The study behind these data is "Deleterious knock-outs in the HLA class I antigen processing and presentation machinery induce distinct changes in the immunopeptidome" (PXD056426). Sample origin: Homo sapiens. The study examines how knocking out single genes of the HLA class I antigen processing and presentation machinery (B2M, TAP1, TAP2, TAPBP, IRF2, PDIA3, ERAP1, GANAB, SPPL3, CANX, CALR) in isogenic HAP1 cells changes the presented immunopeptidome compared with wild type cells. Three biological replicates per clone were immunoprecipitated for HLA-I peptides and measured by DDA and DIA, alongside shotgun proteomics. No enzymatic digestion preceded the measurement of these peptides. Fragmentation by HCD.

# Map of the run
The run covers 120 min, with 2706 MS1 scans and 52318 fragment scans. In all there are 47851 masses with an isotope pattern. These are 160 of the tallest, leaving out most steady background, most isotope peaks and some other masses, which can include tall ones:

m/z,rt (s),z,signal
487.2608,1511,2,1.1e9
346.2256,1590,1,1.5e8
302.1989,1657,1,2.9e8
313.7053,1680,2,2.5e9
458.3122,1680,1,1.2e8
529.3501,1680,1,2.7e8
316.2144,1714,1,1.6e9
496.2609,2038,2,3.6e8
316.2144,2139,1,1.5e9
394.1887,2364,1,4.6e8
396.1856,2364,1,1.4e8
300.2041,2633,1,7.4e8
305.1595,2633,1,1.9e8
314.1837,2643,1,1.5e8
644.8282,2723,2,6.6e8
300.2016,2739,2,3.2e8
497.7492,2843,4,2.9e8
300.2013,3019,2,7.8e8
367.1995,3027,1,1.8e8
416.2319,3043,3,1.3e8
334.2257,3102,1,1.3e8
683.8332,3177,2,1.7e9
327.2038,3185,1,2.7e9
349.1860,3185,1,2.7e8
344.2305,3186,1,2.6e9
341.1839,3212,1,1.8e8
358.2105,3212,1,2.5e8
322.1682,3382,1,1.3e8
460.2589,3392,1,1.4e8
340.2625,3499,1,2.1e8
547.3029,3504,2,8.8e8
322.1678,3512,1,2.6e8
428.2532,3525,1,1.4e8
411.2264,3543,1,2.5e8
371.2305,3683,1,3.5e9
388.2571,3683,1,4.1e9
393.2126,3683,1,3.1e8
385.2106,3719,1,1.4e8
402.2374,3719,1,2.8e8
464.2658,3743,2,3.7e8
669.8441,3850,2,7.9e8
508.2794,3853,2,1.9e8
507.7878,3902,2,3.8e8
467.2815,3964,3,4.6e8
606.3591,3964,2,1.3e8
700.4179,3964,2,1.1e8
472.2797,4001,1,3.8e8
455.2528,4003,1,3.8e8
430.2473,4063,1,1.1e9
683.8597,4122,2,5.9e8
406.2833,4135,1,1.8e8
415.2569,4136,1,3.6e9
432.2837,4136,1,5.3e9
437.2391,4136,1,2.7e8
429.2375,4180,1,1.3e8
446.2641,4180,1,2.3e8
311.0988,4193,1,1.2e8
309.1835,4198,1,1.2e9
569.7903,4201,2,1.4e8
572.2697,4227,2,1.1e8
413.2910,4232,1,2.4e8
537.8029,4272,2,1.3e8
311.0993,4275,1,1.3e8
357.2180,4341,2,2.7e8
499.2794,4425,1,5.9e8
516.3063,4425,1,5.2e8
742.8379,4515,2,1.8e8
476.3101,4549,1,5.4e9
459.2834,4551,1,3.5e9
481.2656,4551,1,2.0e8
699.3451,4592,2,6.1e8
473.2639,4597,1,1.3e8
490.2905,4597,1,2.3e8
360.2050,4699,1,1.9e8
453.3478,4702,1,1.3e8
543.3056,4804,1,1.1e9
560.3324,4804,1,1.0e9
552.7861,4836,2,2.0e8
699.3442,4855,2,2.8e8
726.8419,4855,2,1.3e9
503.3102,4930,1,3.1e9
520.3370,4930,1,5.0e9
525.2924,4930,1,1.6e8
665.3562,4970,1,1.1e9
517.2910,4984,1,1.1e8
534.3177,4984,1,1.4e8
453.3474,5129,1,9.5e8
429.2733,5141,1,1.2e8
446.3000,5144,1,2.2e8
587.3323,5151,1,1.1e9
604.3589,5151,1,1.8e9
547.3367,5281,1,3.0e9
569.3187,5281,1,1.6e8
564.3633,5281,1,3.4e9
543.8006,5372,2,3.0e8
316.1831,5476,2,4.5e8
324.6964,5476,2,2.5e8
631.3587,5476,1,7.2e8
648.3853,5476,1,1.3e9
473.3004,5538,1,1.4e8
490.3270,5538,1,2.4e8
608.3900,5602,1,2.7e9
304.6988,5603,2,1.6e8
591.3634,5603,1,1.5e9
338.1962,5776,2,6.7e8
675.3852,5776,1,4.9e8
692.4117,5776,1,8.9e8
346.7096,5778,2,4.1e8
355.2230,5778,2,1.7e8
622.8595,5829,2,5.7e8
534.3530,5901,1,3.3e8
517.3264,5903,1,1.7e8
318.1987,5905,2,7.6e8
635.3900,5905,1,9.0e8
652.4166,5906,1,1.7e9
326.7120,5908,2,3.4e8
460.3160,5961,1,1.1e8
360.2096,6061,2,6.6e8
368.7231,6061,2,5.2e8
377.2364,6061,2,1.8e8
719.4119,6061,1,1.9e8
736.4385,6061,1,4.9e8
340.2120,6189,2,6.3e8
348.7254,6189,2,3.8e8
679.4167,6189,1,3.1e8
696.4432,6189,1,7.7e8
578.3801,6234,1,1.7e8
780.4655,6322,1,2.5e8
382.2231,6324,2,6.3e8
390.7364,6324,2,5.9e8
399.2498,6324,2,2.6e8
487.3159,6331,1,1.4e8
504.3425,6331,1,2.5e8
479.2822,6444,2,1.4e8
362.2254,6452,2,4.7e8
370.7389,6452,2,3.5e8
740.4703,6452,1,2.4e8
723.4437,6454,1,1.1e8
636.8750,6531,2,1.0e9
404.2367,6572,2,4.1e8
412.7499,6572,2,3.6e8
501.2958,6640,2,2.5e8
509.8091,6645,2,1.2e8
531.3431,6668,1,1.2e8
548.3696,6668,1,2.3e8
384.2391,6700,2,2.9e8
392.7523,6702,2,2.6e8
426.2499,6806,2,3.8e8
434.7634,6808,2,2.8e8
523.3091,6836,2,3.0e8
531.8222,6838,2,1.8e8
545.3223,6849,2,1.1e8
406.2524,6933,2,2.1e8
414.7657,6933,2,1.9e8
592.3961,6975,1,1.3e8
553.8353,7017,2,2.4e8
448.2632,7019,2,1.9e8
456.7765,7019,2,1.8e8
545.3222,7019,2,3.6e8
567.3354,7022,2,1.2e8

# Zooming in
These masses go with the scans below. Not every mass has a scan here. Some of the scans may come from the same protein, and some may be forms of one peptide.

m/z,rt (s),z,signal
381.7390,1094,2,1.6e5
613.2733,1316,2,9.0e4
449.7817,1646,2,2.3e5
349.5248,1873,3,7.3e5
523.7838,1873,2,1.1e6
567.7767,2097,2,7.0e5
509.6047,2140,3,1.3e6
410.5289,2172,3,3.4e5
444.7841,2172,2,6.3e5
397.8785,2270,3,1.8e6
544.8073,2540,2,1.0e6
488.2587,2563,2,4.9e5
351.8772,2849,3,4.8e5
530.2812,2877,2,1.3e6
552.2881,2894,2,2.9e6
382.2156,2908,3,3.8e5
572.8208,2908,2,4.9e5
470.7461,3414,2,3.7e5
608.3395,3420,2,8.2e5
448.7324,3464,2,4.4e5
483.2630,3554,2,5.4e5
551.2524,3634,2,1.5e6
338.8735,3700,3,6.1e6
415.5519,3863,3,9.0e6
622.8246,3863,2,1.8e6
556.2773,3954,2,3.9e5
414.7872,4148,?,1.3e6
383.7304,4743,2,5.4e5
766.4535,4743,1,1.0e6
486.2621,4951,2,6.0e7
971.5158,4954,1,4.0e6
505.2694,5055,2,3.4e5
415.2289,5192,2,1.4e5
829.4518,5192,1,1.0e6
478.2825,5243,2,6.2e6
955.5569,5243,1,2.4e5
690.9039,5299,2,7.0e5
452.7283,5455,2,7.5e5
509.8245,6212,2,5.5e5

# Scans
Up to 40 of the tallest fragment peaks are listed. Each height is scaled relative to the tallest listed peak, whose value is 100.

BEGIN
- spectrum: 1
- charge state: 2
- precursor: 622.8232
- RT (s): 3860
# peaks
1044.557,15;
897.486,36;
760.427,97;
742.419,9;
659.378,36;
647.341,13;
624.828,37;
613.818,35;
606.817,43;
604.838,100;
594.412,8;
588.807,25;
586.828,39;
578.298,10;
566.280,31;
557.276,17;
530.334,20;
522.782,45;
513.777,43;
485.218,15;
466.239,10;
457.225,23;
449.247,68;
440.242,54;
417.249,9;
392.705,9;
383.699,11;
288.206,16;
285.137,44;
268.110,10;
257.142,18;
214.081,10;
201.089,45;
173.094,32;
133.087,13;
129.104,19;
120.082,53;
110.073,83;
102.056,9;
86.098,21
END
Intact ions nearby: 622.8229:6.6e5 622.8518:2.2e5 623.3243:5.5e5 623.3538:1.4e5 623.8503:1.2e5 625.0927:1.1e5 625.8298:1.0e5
Matched peaks:
288.206: y2 +RL
417.249: y3 +E
530.334: y4 +L
659.378: y5 +E
760.427: y6 +T
897.486: y7 +H
449.247: y7 2+
1044.557: y8 +F
522.782: y8 2+
201.089: b2 +AE
485.218: b4 +FH
557.276: b9 2+
742.419: y6-H2O
440.242: y7-H2O 2+
513.777: y8-H2O 2+
578.298: y9-H2O 2+
173.094: a2
457.225: a4
613.818: p-H2O 2+
257.142: int(FH-CO)
285.137: int(FH)
86.098: immonium L/I
102.056: immonium E
110.073: immonium H
120.082: immonium F
Top candidate: AEFHTELERL
Match probability: 0.99

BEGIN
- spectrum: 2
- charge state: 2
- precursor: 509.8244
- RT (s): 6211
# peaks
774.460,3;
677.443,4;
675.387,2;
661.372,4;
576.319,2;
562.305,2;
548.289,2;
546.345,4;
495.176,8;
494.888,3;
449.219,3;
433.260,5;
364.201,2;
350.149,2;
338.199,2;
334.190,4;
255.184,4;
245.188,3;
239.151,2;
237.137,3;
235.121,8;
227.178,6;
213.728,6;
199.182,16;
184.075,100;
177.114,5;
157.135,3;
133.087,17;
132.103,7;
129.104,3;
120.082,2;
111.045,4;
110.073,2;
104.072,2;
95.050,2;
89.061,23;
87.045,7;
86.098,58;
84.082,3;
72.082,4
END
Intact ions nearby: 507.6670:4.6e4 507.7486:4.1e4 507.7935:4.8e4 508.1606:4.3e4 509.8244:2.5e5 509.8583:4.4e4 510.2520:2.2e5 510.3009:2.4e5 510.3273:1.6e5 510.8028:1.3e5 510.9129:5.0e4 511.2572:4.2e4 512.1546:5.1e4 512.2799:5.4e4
Matched peaks:
132.103: y1 +L
245.188: y2 +L
677.443: y6
227.178: b2 +IL
576.319: b5 +DPH
675.387: b6 +V
338.199: b6 2+
774.460: b7 +V
199.182: a2
334.190: int(PHV)
350.149: int(DPH)
433.260: int(PHVV)
449.219: int(DPHV)
546.345: int(PHVVL)
72.082: immonium V
86.098: immonium L/I
110.073: immonium H
Top candidate: ILDPHVVLL
Match probability: 0.98

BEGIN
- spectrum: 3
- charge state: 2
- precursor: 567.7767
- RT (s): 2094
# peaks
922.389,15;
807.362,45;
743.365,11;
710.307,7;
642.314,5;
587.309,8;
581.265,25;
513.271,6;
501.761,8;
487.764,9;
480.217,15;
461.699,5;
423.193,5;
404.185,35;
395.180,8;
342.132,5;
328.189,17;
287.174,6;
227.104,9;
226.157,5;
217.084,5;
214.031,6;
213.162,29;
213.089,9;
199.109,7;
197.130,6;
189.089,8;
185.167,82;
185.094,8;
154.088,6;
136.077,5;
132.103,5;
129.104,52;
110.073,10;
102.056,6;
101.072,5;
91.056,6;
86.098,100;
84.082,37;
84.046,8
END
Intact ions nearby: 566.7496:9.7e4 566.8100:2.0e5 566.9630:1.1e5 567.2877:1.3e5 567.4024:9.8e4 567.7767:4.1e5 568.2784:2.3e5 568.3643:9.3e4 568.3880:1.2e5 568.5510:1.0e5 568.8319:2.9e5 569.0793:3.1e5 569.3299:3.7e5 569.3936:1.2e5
Matched peaks:
423.193: y3 +KEM(+15.99)
480.217: y4 +G
581.265: y5 +T
710.307: y6 +E
807.362: y7 +P
404.185: y7 2+
922.389: y8 +D
461.699: y8 2+
213.162: b2 +IV
328.189: b3 +D
743.365: y7-CH4SO
395.180: y7-H2O 2+
185.167: a2
185.094: int(DP-CO)
199.109: int(PE-CO)
213.089: int(DP)
227.104: int(PE)
287.174: int(TGK)
342.132: int(DPE)
513.271: int(PETGK)
642.314: int(PETGKE)
84.046: immonium E-H2O
84.082: immonium K-NH3
86.098: immonium L/I
102.056: immonium E
Top candidate: IVDPETGKEM(+15.99)
Match probability: 0.99

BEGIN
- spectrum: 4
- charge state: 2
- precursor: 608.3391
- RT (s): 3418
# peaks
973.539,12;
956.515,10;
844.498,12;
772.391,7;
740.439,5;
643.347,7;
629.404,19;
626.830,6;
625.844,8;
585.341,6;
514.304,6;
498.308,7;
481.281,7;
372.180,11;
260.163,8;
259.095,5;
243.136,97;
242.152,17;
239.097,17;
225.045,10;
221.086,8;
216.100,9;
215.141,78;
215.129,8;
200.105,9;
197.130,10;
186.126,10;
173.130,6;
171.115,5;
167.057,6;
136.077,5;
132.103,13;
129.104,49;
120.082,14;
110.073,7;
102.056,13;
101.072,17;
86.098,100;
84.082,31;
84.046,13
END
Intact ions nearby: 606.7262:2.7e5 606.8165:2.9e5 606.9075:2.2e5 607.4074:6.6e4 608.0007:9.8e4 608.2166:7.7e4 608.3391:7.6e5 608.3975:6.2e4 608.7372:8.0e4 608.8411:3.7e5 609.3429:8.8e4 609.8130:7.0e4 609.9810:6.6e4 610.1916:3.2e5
Matched peaks:
132.103: y1 +L
260.163: y2 +Q
629.404: y6
844.498: y8 +SQ
973.539: y9 +E
243.136: b2 +LE
372.180: b3 +E
772.391: b7
956.515: b9 +IA
242.152: y2-H2O
740.439: y7-NH3
215.141: a2
186.126: int(GK)
200.105: int(AQ)
216.100: int(SQ)
259.095: int(EE)
84.046: immonium E-H2O
84.082: immonium K-NH3
86.098: immonium L/I
101.072: immonium Q
102.056: immonium E
Top candidate: LEESQGKIAQL
Match probability: 0.99

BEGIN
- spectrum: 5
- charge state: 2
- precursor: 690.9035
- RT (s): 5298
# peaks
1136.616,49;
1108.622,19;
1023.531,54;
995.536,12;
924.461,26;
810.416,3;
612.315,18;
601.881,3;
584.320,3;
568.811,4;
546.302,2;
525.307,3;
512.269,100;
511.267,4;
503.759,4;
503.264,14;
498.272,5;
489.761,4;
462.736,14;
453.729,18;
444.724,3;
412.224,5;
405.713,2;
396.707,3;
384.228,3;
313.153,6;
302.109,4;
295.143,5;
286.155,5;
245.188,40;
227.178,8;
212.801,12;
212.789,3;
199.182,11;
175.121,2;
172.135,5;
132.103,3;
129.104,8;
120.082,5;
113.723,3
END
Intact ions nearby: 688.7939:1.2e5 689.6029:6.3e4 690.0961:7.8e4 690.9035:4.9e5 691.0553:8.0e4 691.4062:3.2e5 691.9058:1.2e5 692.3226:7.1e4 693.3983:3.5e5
Matched peaks:
132.103: y1 +L
245.188: y2 +I
286.155: b2 +RE
511.267: b4 +PQ
612.315: b5 +T
810.416: b7 +PT
405.713: b7 2+
924.461: b8 +N
462.736: b8 2+
1023.531: b9 +V
512.269: b9 2+
1136.616: b10 +I
568.811: b10 2+
227.178: y2-H2O
396.707: b7-H2O 2+
453.729: b8-H2O 2+
503.264: b9-H2O 2+
503.759: b9-NH3 2+
584.320: a5
995.536: a9
1108.622: a10
295.143: int(PTN-H2O)
313.153: int(PTN)
412.224: int(PTNV)
525.307: int(PTNVI)
Top candidate: REPQTPTNVIIL
Match probability: 0.99

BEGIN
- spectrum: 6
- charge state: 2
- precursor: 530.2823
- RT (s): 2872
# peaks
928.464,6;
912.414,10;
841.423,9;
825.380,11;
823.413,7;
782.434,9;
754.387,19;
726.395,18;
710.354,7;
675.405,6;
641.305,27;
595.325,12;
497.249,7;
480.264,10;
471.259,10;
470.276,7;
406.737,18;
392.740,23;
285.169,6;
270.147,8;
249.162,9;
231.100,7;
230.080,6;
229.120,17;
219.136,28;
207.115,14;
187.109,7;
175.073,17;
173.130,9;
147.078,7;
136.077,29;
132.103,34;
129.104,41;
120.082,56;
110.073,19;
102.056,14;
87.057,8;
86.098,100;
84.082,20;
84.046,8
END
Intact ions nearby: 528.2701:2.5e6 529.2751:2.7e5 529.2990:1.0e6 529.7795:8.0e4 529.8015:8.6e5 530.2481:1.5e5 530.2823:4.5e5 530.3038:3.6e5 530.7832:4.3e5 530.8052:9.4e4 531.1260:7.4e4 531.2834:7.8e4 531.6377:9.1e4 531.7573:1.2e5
Matched peaks:
132.103: y1 +I
219.136: y2 +S
285.169: b2 +RQ
497.249: b4 +PD
641.305: b6 +SG
754.387: b7 +I
841.423: b8 +S
928.464: b9 +S
823.413: b8-H2O
726.395: a7
84.046: immonium Q-NH3
86.098: immonium L/I
Top candidate: RQPDSGISSI
Match probability: 0.95

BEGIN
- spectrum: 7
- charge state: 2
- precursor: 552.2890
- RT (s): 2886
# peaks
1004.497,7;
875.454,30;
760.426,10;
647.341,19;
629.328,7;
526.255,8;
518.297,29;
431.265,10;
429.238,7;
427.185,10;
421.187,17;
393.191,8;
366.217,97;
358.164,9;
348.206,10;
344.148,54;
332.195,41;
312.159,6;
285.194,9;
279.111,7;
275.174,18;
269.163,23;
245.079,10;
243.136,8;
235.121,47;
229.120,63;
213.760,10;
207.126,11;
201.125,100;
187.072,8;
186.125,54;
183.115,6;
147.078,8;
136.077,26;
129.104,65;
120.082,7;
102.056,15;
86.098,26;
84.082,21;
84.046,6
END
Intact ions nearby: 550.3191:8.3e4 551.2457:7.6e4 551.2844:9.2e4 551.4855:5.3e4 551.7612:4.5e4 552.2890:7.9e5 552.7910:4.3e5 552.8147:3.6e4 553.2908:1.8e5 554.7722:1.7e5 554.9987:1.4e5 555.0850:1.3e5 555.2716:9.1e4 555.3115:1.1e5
Matched peaks:
147.078: y2 +GA
275.174: y3 +K
332.195: y4 +G
431.265: y5 +V
518.297: y6 +S
647.341: y7 +E
760.426: y8 +L
875.454: y9 +D
1004.497: y10 +E
229.120: b2 +VE
344.148: b3 +D
629.328: y7-H2O
201.125: a2
186.125: int(GK)
243.136: int(LE)
245.079: int(ED)
285.194: int(VGK)
358.164: int(EDL)
429.238: int(LESV)
84.046: immonium E-H2O
84.082: immonium K-NH3
86.098: immonium L/I
102.056: immonium E
Top candidate: VEDLESVGKGA
Match probability: 0.99

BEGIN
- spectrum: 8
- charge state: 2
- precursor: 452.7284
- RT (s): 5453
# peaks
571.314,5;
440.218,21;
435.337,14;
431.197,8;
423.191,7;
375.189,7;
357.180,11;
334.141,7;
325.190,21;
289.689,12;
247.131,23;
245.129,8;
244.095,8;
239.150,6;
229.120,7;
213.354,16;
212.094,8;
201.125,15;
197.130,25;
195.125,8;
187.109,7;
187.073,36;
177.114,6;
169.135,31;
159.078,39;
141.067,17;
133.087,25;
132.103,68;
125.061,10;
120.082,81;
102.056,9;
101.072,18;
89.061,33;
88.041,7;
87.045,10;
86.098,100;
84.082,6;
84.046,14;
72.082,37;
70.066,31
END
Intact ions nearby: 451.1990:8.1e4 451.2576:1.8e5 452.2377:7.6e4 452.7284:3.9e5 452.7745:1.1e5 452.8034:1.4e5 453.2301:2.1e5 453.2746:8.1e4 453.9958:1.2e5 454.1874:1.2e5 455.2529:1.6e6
Matched peaks:
132.103: y1 +L
247.131: y2 +D
375.189: y3 +Q
571.314: y5 +PV
187.073: b2 +GE
334.141: b3 +F
431.197: b4 +P
229.120: y2-H2O
357.180: y3-H2O
159.078: a2
169.135: int(PV-CO)
197.130: int(PV)
244.095: int(QD)
245.129: int(FP)
325.190: int(PVQ)
440.218: int(PVQD)
70.066: immonium P
72.082: immonium V
84.046: immonium E-H2O
86.098: immonium L/I
88.041: immonium D
101.072: immonium Q
102.056: immonium E
120.082: immonium F
Top candidate: GEFPVQDL
Match probability: 0.99

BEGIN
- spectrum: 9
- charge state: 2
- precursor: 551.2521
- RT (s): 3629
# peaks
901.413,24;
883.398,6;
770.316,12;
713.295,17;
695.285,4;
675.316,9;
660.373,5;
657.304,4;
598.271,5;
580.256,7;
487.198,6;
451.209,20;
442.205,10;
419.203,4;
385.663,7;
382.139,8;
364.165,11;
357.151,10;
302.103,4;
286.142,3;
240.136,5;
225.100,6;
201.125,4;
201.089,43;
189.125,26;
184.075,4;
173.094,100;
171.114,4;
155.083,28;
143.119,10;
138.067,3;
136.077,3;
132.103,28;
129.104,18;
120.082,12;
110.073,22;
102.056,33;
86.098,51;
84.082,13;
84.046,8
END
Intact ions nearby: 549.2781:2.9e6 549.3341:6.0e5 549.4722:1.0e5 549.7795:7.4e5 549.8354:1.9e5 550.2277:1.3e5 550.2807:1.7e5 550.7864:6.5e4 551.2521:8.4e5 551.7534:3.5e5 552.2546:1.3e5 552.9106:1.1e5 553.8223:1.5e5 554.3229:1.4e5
Matched peaks:
132.103: y1 +L
189.125: y2 +G
675.316: y6
901.413: y8 +PE
201.089: b2 +AE
171.114: y2-H2O
286.142: y3-H2O
657.304: y6-H2O
883.398: y8-H2O
442.205: y8-H2O 2+
173.094: a2
225.100: int(HS)
364.165: int(PEH)
487.198: int(HSFD)
598.271: int(PEHSF)
713.295: int(PEHSFD)
84.046: immonium E-H2O
86.098: immonium L/I
102.056: immonium E
110.073: immonium H
120.082: immonium F
Top candidate: AEPEHSFDGL
Match probability: 0.99

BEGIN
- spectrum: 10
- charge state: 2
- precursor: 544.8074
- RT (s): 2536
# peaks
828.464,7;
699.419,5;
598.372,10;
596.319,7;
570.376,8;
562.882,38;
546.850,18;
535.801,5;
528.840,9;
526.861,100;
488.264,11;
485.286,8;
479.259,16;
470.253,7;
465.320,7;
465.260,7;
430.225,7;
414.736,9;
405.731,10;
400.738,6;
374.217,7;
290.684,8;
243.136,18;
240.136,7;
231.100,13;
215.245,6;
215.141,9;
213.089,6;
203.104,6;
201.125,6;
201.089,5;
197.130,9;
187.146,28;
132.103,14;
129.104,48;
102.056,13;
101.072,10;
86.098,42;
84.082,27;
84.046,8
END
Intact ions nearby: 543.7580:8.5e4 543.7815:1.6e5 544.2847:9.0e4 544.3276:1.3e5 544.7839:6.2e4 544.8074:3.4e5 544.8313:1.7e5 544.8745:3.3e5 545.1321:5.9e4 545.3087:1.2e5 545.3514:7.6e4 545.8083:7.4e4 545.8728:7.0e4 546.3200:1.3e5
Matched peaks: none
Top candidate: unidentified

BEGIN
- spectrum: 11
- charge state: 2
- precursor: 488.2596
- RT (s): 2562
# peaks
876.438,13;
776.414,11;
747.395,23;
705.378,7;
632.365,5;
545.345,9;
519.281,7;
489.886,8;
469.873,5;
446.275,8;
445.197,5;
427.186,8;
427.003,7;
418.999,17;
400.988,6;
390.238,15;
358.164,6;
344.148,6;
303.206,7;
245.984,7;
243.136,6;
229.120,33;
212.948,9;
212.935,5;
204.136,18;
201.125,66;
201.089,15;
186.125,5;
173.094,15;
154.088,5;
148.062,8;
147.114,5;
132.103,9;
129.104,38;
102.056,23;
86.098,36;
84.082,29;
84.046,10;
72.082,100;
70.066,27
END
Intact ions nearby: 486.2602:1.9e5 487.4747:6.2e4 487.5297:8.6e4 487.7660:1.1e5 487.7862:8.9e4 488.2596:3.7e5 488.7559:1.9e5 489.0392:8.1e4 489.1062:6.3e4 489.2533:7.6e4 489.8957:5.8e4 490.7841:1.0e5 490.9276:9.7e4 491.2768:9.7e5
Compared with scan 7, the neutral mass is about 128.06 Da lighter. Recurring here: that scan's b2 and b3. Moved by the same mass: scan 7's y3 to 147.114 (y1 here), y4 to 204.136 (y2 here), y5 to 303.206 (y3 here), y6 to 390.238 (y4 here), y7 to 519.281 (y5 here).
Matched peaks:
147.114: y1 +K
204.136: y2 +G
303.206: y3 +V
390.238: y4 +S
519.281: y5 +E
632.365: y6 +L
747.395: y7 +D
876.438: y8 +E
229.120: b2 +VE
344.148: b3 +D
129.104: y1-H2O
186.125: y2-H2O
201.125: a2
243.136: int(LE)
358.164: int(EDL)
445.197: int(DLES)
72.082: immonium V
84.046: immonium E-H2O
84.082: immonium K-NH3
86.098: immonium L/I
102.056: immonium E
Top candidate: VEDLESVGK
Match probability: 0.99

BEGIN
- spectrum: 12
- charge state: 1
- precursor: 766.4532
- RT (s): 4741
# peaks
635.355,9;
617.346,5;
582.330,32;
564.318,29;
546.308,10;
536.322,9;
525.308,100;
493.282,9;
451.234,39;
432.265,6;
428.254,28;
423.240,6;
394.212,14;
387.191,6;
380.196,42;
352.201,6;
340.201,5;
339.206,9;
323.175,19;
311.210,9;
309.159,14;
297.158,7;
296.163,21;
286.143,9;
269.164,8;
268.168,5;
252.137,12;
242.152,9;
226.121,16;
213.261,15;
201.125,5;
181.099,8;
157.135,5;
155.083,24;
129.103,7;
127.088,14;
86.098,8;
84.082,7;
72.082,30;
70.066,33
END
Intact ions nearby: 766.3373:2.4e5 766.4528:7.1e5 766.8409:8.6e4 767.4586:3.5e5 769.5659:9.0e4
Matched peaks:
428.254: y5
525.308: y6 +P
582.330: y7 +G
242.152: b3 +ALG
339.206: b4 +P
493.282: b6 +PG
564.318: b7 +A
635.355: b8 +A
546.308: b7-H2O
617.346: b8-H2O
157.135: a2
311.210: a4
536.322: a7
127.088: int(GP-CO)
155.083: int(GP)
226.121: int(PGA)
252.137: int(GPP)
268.168: int(LGP)
297.158: int(PGAA)
309.159: int(GPPG)
323.175: int(PPGA)
394.212: int(PPGAA)
70.066: immonium P
86.098: immonium L/I
Top candidate: ALGPPGAAL
Match probability: 0.95

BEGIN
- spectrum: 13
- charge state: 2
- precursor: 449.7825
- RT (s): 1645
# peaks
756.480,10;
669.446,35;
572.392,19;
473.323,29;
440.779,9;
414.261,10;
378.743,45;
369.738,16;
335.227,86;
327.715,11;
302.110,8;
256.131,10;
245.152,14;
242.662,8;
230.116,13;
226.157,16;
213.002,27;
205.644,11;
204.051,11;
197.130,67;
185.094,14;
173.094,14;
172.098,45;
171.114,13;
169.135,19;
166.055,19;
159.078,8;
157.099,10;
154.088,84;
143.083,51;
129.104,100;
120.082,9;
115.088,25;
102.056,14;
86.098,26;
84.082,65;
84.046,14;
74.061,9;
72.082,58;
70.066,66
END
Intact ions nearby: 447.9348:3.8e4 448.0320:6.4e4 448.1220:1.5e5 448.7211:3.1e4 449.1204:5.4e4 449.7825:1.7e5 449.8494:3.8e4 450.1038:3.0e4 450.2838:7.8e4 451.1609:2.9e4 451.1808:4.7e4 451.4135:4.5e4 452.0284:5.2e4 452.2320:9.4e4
Matched peaks:
473.323: y4
572.392: y5 +V
669.446: y6 +P
335.227: y6 2+
756.480: y7 +S
378.743: y7 2+
414.261: y8 2+ +A
143.083: b2 +AA
230.116: b3 +S
369.738: y7-H2O 2+
115.088: a2
440.779: p-H2O 2+
129.104: int(VG-CO)
157.099: int(VG)
159.078: int(AS)
169.135: int(PV-CO)
185.094: int(SP)
197.130: int(PV)
256.131: int(ASP)
70.066: immonium P
72.082: immonium V
84.082: immonium K-NH3
86.098: immonium L/I
Top candidate: AASPVGKRL
Match probability: 0.99

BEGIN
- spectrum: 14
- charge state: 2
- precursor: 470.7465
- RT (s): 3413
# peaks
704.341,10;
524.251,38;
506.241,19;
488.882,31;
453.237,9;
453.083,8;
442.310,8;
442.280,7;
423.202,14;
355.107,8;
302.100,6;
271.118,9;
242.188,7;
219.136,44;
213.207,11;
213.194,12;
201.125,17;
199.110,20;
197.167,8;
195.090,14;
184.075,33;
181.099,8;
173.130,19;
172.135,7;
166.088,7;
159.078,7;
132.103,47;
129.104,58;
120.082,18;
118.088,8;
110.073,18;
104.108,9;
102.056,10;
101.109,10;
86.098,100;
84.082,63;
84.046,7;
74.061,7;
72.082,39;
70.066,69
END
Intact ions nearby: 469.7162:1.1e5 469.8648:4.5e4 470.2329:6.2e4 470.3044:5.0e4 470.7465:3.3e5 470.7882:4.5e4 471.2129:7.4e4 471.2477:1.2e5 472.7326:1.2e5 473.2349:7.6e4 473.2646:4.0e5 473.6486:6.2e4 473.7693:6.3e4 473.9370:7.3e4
Matched peaks:
132.103: y1 +L
219.136: y2 +S
195.090: b2 +HG
423.202: b4 +ID
524.251: b5 +T
201.125: y2-H2O
506.241: b5-H2O
704.341: b7-H2O
181.099: int(TP-H2O)
199.110: int(TP)
70.066: immonium P
74.061: immonium T
86.098: immonium L/I
110.073: immonium H
Top candidate: HGIDTPTSL
Match probability: 0.99

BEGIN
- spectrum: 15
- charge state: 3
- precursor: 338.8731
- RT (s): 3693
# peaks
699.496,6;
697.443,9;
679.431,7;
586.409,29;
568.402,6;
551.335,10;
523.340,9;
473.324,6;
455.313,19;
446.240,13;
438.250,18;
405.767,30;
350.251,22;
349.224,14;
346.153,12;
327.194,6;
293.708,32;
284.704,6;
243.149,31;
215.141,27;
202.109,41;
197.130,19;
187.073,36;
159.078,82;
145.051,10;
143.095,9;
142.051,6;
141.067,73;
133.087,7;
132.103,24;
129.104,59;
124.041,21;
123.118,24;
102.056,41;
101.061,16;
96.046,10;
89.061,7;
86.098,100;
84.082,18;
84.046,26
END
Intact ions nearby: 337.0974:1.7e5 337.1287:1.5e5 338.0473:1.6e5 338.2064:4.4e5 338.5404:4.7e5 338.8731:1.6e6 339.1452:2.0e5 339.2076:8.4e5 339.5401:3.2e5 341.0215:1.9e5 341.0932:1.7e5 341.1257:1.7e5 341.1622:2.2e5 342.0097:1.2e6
Matched peaks:
132.103: y1 +L
586.409: y5
293.708: y5 2+
699.496: y6 +L
350.251: y6 2+
187.073: b2 +GE
405.767: y7-H2O 2+
159.078: a2
455.313: int(GRLK)
84.046: immonium E-H2O
84.082: immonium K-NH3
86.098: immonium L/I
102.056: immonium E
Top candidate: GEELGRLKL
Match probability: 0.99

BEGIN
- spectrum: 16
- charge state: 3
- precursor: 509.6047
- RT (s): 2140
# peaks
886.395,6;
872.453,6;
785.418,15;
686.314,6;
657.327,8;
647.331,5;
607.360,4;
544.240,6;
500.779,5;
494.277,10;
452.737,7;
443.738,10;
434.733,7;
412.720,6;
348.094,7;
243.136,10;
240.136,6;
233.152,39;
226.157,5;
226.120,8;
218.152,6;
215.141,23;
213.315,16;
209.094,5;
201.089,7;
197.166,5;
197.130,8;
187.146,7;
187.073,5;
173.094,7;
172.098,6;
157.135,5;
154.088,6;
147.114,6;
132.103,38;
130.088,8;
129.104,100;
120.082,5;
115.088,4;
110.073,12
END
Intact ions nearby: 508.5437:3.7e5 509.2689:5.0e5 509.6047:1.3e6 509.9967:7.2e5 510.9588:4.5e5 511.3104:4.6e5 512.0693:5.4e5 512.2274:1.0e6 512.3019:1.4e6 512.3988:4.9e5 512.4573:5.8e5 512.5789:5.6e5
Matched peaks: none
Top candidate: no reliable match

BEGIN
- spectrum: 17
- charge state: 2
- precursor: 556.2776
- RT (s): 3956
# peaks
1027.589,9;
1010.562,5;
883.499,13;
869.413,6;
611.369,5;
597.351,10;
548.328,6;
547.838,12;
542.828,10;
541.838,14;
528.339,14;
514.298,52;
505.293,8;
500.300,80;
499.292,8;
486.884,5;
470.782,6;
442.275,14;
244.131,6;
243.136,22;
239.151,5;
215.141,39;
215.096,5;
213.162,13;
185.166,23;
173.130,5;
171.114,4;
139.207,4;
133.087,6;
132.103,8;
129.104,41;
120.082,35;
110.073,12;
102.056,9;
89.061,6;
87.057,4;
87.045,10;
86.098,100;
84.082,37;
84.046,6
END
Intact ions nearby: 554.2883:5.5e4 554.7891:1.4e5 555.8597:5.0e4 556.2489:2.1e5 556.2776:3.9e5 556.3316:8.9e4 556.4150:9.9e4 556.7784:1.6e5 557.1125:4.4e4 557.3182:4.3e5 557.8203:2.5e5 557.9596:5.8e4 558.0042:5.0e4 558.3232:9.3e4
Matched peaks:
132.103: y1 +L
869.413: y7
243.136: b2 +LE
215.141: a2
84.046: immonium E-H2O
84.082: immonium K-NH3
86.098: immonium L/I
102.056: immonium E
120.082: immonium F
Top candidate: LEEADKM(+15.99)FL
Match probability: 0.90

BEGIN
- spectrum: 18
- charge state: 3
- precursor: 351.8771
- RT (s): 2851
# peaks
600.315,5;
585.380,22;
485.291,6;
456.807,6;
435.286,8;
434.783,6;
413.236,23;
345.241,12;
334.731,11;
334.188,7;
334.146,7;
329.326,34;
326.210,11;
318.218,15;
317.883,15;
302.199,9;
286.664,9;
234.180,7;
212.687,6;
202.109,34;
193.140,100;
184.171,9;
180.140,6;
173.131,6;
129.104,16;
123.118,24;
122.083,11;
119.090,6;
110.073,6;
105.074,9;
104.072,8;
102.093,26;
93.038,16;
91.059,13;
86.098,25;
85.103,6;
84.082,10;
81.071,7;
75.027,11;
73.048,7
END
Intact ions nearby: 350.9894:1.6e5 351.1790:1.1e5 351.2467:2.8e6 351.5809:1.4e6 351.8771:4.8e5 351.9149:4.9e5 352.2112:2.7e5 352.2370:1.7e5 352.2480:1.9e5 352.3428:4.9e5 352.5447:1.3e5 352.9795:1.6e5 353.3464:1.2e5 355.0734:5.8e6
Matched peaks:
326.210: y3 +PPL
600.315: b6
413.236: b8 2+ +KP
84.082: immonium K-NH3
86.098: immonium L/I
Top candidate: GERSGLKPPL
Match probability: 0.90

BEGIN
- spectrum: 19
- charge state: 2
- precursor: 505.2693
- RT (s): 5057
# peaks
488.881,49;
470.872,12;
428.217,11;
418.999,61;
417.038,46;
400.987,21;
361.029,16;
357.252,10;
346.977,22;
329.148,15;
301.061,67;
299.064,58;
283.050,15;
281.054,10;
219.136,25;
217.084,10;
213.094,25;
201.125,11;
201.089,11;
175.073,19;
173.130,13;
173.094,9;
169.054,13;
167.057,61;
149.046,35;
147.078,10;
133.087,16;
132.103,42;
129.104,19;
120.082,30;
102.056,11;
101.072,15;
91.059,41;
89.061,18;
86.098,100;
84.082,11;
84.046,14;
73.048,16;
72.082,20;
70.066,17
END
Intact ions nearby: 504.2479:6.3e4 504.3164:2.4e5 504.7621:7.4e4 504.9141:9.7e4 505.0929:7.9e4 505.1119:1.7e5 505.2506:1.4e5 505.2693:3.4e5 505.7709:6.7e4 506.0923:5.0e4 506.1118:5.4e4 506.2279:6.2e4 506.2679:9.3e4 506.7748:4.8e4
Matched peaks:
132.103: y1 +L
219.136: y2 +S
201.089: b2 +AE
329.148: b3 +Q
428.217: b4 +V
201.125: y2-H2O
173.094: a2
72.082: immonium V
84.046: immonium E-H2O
86.098: immonium L/I
101.072: immonium Q
102.056: immonium E
Top candidate: AEQVYISSL
Match probability: 0.90

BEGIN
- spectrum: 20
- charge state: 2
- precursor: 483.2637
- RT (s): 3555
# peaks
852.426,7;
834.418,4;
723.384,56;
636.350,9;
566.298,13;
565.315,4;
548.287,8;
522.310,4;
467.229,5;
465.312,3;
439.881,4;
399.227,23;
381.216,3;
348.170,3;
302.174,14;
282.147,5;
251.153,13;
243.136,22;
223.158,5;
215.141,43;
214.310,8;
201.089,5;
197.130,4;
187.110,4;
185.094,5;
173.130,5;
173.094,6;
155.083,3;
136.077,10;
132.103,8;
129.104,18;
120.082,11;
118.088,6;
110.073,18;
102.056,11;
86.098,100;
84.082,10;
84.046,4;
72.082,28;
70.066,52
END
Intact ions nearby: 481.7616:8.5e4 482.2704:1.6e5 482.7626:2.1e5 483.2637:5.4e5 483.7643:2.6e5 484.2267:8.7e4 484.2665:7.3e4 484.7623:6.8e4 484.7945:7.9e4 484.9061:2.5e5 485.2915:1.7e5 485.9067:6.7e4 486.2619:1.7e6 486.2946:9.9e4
Matched peaks:
132.103: y1 +L
522.310: y4 +FRS
636.350: y6 +GG
723.384: y7 +S
852.426: y8 +E
243.136: b2 +LE
834.418: b8
215.141: a2
302.174: a3
84.046: immonium E-H2O
86.098: immonium L/I
102.056: immonium E
120.082: immonium F
Top candidate: LESGGFRSL
Match probability: 0.55
Alternative assignments: IESGQRYL 0.45
More than one sequence is compatible with the scan.

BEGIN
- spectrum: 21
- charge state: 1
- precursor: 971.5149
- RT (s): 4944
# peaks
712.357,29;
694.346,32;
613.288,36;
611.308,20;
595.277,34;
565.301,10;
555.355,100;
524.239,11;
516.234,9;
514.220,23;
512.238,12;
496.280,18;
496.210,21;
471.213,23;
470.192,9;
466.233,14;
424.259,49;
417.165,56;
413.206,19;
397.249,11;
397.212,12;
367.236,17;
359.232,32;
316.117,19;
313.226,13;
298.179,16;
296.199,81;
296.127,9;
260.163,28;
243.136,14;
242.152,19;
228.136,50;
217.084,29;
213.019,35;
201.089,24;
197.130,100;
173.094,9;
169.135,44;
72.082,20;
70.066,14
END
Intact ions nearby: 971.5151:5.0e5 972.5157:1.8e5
Matched peaks:
260.163: y2 +QL
359.232: y3 +V
555.355: y5 +PV
201.089: b2 +AE
316.117: b3 +D
417.165: b4 +T
514.220: b5 +P
613.288: b6 +V
712.357: b7 +V
242.152: y2-H2O
496.210: b5-H2O
595.277: b6-H2O
694.346: b7-H2O
173.094: a2
169.135: int(PV-CO)
197.130: int(PV)
217.084: int(DT)
228.136: int(VQ)
296.199: int(PVV)
298.179: int(TPV)
397.249: int(TPVV)
413.206: int(DTPV)
424.259: int(PVVQ)
70.066: immonium P
72.082: immonium V
Top candidate: AEDTPVVQL
Match probability: 0.99

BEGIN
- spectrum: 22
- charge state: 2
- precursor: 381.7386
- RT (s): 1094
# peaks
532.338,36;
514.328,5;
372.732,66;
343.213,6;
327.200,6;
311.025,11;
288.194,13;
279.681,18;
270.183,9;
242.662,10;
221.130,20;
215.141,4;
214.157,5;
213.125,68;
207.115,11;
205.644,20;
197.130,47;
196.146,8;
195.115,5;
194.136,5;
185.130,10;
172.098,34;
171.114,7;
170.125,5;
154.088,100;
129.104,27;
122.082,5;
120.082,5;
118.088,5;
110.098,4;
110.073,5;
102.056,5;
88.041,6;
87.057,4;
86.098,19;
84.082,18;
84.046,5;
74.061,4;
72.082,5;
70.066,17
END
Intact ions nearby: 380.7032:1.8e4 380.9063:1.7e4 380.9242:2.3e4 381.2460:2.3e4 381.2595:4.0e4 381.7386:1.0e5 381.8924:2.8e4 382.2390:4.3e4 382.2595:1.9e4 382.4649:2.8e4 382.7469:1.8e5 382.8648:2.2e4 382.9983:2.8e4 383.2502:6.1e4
Matched peaks: none
Top candidate: unassigned

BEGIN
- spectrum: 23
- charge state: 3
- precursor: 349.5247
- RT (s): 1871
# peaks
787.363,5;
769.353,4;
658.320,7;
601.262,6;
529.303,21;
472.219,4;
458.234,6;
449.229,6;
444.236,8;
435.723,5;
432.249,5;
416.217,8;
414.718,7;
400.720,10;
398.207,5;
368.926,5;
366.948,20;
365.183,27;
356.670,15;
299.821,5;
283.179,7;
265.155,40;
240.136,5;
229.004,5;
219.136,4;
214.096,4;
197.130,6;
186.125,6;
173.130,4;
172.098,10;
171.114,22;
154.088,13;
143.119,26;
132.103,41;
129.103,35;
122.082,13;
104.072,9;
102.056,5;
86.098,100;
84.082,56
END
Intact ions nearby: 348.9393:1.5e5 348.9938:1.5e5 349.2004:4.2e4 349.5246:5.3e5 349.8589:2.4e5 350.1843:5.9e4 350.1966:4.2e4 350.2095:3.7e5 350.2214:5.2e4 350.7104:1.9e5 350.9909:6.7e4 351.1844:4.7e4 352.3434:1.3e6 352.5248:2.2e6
Matched peaks:
132.103: y1 +L
219.136: y2 +S
365.183: b6 2+
414.718: b7 2+ +V
240.136: b2-H2O
356.670: b6-NH3 2+
449.229: b8-H2O 2+
458.234: int(RDVS)
472.219: int(AERD)
84.082: immonium K-NH3
86.098: immonium L/I
102.056: immonium E
Top candidate: KEAERDVSL
Match probability: 0.99

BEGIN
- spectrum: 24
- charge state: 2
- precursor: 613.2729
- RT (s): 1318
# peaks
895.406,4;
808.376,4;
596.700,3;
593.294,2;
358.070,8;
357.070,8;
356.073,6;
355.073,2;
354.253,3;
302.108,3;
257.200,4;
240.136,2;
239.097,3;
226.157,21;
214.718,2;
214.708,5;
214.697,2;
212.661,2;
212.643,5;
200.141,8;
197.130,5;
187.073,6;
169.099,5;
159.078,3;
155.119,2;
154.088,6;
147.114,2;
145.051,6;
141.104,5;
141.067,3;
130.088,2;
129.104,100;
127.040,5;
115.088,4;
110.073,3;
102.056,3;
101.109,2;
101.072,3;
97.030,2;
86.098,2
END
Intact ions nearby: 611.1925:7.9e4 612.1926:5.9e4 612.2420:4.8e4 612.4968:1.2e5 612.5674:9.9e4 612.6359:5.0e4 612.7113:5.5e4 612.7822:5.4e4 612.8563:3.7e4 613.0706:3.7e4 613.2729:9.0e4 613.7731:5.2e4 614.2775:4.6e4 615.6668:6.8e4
Matched peaks: none
Top candidate: unknown

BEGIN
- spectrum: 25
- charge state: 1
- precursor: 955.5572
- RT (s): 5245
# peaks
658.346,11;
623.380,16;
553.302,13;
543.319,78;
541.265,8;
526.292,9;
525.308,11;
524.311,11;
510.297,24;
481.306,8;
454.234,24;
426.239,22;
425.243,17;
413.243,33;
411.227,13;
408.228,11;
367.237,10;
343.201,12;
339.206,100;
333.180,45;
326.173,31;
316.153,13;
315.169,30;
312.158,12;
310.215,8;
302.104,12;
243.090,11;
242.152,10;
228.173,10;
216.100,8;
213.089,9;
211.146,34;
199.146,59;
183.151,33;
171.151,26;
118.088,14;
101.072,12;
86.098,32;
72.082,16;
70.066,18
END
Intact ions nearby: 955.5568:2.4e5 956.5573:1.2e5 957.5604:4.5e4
Matched peaks:
118.088: y1 +V
333.180: y3 +QS
543.319: y5 +PI
658.346: y6 +D
199.146: b2 +VV
413.243: b4 +VD
510.297: b5 +P
623.380: b6 +I
315.169: y3-H2O
525.308: y5-H2O
526.292: y5-NH3
171.151: a2
183.151: int(PI-CO)
211.146: int(PI)
213.089: int(DP)
216.100: int(QS)
242.152: int(IQ)
312.158: int(VDP)
326.173: int(DPI)
339.206: int(PIQ)
411.227: int(VVDP)
425.243: int(VDPI)
426.239: int(PIQS)
454.234: int(DPIQ)
70.066: immonium P
72.082: immonium V
86.098: immonium L/I
101.072: immonium Q
Top candidate: VVVDPIQSV
Match probability: 0.99

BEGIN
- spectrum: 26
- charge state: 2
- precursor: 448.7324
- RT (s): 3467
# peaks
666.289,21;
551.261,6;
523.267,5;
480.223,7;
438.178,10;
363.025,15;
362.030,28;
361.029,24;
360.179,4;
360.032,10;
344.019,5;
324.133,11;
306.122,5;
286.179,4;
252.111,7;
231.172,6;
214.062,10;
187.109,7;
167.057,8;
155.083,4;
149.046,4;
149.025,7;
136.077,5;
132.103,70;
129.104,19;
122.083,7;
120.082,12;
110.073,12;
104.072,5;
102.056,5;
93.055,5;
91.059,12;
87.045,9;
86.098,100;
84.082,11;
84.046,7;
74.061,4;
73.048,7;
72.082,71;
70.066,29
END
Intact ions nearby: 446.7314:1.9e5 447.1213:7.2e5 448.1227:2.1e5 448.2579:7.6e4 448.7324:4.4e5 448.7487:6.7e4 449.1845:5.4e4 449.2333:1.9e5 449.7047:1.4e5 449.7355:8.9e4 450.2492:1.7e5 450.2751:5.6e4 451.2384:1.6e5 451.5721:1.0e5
Matched peaks:
132.103: y1 +L
231.172: y2 +V
324.133: b3 +GEH
438.178: b4 +N
551.261: b5 +I
666.289: b6 +D
306.122: b3-H2O
523.267: a5
252.111: int(HN)
480.223: int(HNID)
72.082: immonium V
84.046: immonium E-H2O
86.098: immonium L/I
102.056: immonium E
110.073: immonium H
Top candidate: GEHNIDVL
Match probability: 0.90

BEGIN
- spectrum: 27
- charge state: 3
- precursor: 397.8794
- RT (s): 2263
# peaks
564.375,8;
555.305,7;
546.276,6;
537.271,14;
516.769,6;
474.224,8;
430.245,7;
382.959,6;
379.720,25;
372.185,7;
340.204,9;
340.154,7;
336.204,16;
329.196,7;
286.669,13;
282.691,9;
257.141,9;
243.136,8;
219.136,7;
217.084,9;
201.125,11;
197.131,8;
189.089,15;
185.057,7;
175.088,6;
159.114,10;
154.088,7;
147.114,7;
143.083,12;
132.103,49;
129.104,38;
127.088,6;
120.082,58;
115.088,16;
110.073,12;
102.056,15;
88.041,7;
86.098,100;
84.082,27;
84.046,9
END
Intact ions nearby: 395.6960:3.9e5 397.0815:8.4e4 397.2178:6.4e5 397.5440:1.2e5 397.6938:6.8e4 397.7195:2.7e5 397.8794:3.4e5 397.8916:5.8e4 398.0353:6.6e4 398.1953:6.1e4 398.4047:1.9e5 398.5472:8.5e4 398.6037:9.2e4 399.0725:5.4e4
Matched peaks:
132.103: y1 +L
217.084: b2 +SE
474.224: b8 2+
189.089: a2
84.046: immonium E-H2O
84.082: immonium K-NH3
86.098: immonium L/I
88.041: immonium D
102.056: immonium E
Top candidate: SEKDTKEEIL
Match probability: 0.90

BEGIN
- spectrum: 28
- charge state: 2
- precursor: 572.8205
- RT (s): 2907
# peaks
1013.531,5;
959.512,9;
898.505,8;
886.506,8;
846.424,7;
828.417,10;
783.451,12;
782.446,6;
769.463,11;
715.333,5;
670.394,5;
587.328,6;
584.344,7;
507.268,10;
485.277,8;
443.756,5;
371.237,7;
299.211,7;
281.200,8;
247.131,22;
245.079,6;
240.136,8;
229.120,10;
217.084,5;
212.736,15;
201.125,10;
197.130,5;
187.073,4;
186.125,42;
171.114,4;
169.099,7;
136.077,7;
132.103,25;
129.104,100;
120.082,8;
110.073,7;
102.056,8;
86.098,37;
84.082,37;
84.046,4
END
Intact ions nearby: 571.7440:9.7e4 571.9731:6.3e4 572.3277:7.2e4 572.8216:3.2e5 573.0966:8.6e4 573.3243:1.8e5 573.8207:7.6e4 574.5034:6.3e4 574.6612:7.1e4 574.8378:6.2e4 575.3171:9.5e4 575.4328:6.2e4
Matched peaks:
132.103: y1 +L
247.131: y2 +D
846.424: y8
959.512: y9 +L
186.125: b2 +GK
299.211: b3 +L
670.394: b7
769.463: b8 +V
898.505: b9 +E
1013.531: b10 +D
507.268: b10 2+
229.120: y2-H2O
828.417: y8-H2O
169.099: b2-NH3
281.200: b3-H2O
171.114: int(LG)
187.073: int(DA)
217.084: int(ED-CO)
245.079: int(ED)
84.046: immonium E-H2O
84.082: immonium K-NH3
86.098: immonium L/I
102.056: immonium E
Top candidate: GKLGKDAVEDL
Match probability: 0.99

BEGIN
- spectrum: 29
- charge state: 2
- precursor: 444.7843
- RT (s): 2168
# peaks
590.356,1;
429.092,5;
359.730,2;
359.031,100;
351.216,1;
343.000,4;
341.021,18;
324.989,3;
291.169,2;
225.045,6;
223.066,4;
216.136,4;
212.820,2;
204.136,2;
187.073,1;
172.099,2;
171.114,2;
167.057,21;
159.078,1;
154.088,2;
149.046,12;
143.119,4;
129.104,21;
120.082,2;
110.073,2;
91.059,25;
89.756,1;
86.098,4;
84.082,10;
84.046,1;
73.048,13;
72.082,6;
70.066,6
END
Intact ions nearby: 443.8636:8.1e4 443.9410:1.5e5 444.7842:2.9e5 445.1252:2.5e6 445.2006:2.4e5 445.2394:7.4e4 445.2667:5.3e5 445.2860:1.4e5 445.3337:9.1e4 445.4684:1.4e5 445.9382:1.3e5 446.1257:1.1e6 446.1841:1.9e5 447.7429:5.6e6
Matched peaks:
204.136: y2 +KG
291.169: y3 +S
590.356: y6 +SLV
359.730: y7 2+ +K
171.114: b2 +GL
351.216: y7-NH3 2+
143.119: a2
72.082: immonium V
84.082: immonium K-NH3
86.098: immonium L/I
Top candidate: GLKSLVSKG
Match probability: 0.65
Alternative assignments: GIKSLVSKG 0.25
These differ only by I and L, which have the same mass.

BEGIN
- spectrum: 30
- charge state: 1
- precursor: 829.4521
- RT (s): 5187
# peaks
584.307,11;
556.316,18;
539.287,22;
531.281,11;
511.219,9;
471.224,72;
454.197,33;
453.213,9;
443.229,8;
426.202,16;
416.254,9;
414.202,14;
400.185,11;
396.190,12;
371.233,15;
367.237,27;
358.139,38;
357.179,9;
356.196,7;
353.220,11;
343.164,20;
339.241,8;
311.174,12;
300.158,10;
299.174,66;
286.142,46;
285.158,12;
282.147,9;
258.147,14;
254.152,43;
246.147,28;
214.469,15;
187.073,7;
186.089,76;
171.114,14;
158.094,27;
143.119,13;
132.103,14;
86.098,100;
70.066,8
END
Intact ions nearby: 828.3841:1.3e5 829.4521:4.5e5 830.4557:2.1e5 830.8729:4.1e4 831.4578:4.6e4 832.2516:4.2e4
Matched peaks:
132.103: y1 +L
246.147: y3 +GG
416.254: y5 +GI
531.281: y6 +D
186.089: b2 +NA
299.174: b3 +I
414.202: b4 +D
471.224: b5 +G
584.307: b6 +I
171.114: y2-H2O
396.190: b4-H2O
453.213: b5-H2O
454.197: b5-NH3
158.094: a2
443.229: a5
556.316: a6
285.158: int(GIGG)
286.142: int(IDG)
300.158: int(AID)
343.164: int(DGIG)
357.179: int(AIDG)
86.098: immonium L/I
Top candidate: NAIDGIGGL
Match probability: 0.99

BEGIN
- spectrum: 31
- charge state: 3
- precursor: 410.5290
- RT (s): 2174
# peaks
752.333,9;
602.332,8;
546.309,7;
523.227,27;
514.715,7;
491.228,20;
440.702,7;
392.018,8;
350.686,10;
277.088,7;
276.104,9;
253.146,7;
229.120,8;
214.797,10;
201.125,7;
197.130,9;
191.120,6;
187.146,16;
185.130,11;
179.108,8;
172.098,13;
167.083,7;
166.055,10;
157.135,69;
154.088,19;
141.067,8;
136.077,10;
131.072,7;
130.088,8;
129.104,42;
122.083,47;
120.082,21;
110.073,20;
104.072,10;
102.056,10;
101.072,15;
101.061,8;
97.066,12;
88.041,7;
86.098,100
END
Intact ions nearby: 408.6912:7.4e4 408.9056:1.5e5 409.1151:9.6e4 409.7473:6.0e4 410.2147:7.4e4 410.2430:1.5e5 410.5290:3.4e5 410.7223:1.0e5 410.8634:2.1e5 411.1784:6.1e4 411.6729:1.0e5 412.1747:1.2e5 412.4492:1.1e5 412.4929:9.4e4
Matched peaks:
166.055: y1 +M(+15.99)
350.686: y5 2+
523.227: y8 2+ +DDD
185.130: b2 +AL
102.056: y1-CH4SO
276.104: y2-H2O
277.088: y2-NH3
491.228: y8-CH4SO 2+
514.715: y8-NH3 2+
157.135: a2
201.125: int(LD-CO)
229.120: int(LD)
86.098: immonium L/I
88.041: immonium D
101.072: immonium Q
110.073: immonium H
Top candidate: ALDDDIRHQM(+15.99)
Match probability: 0.90

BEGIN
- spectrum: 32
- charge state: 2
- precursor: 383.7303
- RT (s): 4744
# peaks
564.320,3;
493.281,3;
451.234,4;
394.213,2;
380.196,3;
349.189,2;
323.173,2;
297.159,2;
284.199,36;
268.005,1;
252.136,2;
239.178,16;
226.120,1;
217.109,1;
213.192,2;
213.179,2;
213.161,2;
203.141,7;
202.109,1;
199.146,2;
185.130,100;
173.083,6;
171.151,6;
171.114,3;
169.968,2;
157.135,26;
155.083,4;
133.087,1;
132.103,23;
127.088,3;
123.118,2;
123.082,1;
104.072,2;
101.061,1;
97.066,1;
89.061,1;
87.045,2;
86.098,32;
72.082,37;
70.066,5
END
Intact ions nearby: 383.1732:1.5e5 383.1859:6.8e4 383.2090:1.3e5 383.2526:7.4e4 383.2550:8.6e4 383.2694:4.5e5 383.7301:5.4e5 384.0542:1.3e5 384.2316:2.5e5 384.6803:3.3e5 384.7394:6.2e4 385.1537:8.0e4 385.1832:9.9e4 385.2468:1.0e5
Matched peaks:
132.103: y1 +L
203.141: y2 +A
185.130: b2 +AL
493.281: b6
564.320: b7 +A
157.135: a2
127.088: int(GP-CO)
155.083: int(GP)
171.114: int(LG)
226.120: int(PGA)
252.136: int(GPP)
297.159: int(PGAA)
323.173: int(PPGA)
394.213: int(PPGAA)
70.066: immonium P
86.098: immonium L/I
Top candidate: ALGPPGAAL
Match probability: 0.85
Alternative assignments: other 0.15

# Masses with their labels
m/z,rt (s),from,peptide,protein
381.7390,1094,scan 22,unknown,-
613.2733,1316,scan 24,unknown,-
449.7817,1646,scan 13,AASPVGKRL,KDM3B
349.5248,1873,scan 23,KEAERDVSL,GEMIN4
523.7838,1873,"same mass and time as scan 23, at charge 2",KEAERDVSL,GEMIN4
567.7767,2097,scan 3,IVDPETGKEM(+15.99),PLEC
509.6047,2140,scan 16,unknown,-
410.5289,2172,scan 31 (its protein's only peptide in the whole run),ALDDDIRHQM(+15.99),LIX1L (rests on one peptide)
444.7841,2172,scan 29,GLKSLVSKG (I or L uncertain),H1-2 (or a close relative)
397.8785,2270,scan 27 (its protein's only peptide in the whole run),SEKDTKEEIL,CETN2 (or a close relative) (rests on one peptide)
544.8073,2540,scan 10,unknown,-
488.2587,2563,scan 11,VEDLESVGK,"DCD, a contaminant"
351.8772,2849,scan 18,GERSGLKPPL,TACC3
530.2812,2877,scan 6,RQPDSGISSI,RPN1
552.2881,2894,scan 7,VEDLESVGKGA,"DCD, a contaminant"
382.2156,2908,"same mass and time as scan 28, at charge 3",GKLGKDAVEDL,"DCD, a contaminant"
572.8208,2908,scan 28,GKLGKDAVEDL,"DCD, a contaminant"
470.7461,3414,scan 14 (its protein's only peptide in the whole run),HGIDTPTSL,DDIAS (rests on one peptide)
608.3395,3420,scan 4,LEESQGKIAQL,HMMR
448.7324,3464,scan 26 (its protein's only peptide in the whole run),GEHNIDVL,"Trypsin (P00761) of Sus scrofa, a contaminant (rests on one peptide)"
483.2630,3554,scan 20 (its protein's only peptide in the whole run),LESGGFRSL (uncertain),"PYCR1 (or a close relative), if the peptide is right (rests on one peptide)"
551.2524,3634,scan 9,AEPEHSFDGL,PLEC
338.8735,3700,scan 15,GEELGRLKL,PSMD8
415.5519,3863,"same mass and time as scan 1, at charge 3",AEFHTELERL,PSMD8
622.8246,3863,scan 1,AEFHTELERL,PSMD8
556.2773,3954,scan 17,LEEADKM(+15.99)FL,EID1
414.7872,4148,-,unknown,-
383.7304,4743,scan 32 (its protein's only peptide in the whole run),ALGPPGAAL,KREMEN2 (rests on one peptide)
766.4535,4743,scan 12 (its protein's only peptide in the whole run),ALGPPGAAL,KREMEN2 (rests on one peptide)
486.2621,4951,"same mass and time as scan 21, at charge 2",AEDTPVVQL,TACC3
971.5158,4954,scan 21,AEDTPVVQL,TACC3
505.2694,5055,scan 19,AEQVYISSL,PSMD14
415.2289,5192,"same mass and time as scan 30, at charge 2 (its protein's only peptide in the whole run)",NAIDGIGGL,DNAAF10 (rests on one peptide)
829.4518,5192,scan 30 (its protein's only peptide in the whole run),NAIDGIGGL,DNAAF10 (rests on one peptide)
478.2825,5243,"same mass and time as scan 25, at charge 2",VVVDPIQSV,PSMD14
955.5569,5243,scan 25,VVVDPIQSV,PSMD14
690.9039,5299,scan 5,REPQTPTNVIIL,NUP88
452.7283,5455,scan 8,GEFPVQDL,MADD
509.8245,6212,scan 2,ILDPHVVLL,NUP88

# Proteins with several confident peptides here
- Scans 1 and 15: 2 peptides of 26S proteasome non-ATPase regulatory subunit 8 (PSMD8, P48556). These scans cover residues 113-121 and 206-215 of its 350 residues.
- Scans 2 and 5: 2 peptides of Nuclear pore complex protein Nup88 (NUP88, Q99567). These scans cover residues 183-191 and 203-214 of its 741 residues.
- Scans 3 and 9: 2 peptides of Plectin (PLEC, Q15149). These scans cover residues 2777-2786 and 4280-4289 of its 4684 residues.
- Scans 7, 11 and 28: 3 peptides of Dermcidin (DCD, P81605), a common contaminant. These scans cover residues 81-98 of its 110 residues.
- Scans 18 and 21: 2 peptides of Transforming acidic coiled-coil-containing protein 3 (TACC3, Q9Y6A5). These scans cover residues 358-367 and 469-477 of its 838 residues.
- Scans 19 and 25: 2 peptides of 26S proteasome non-ATPase regulatory subunit 14 (PSMD14, O00487). These scans cover residues 28-36 and 143-151 of its 310 residues.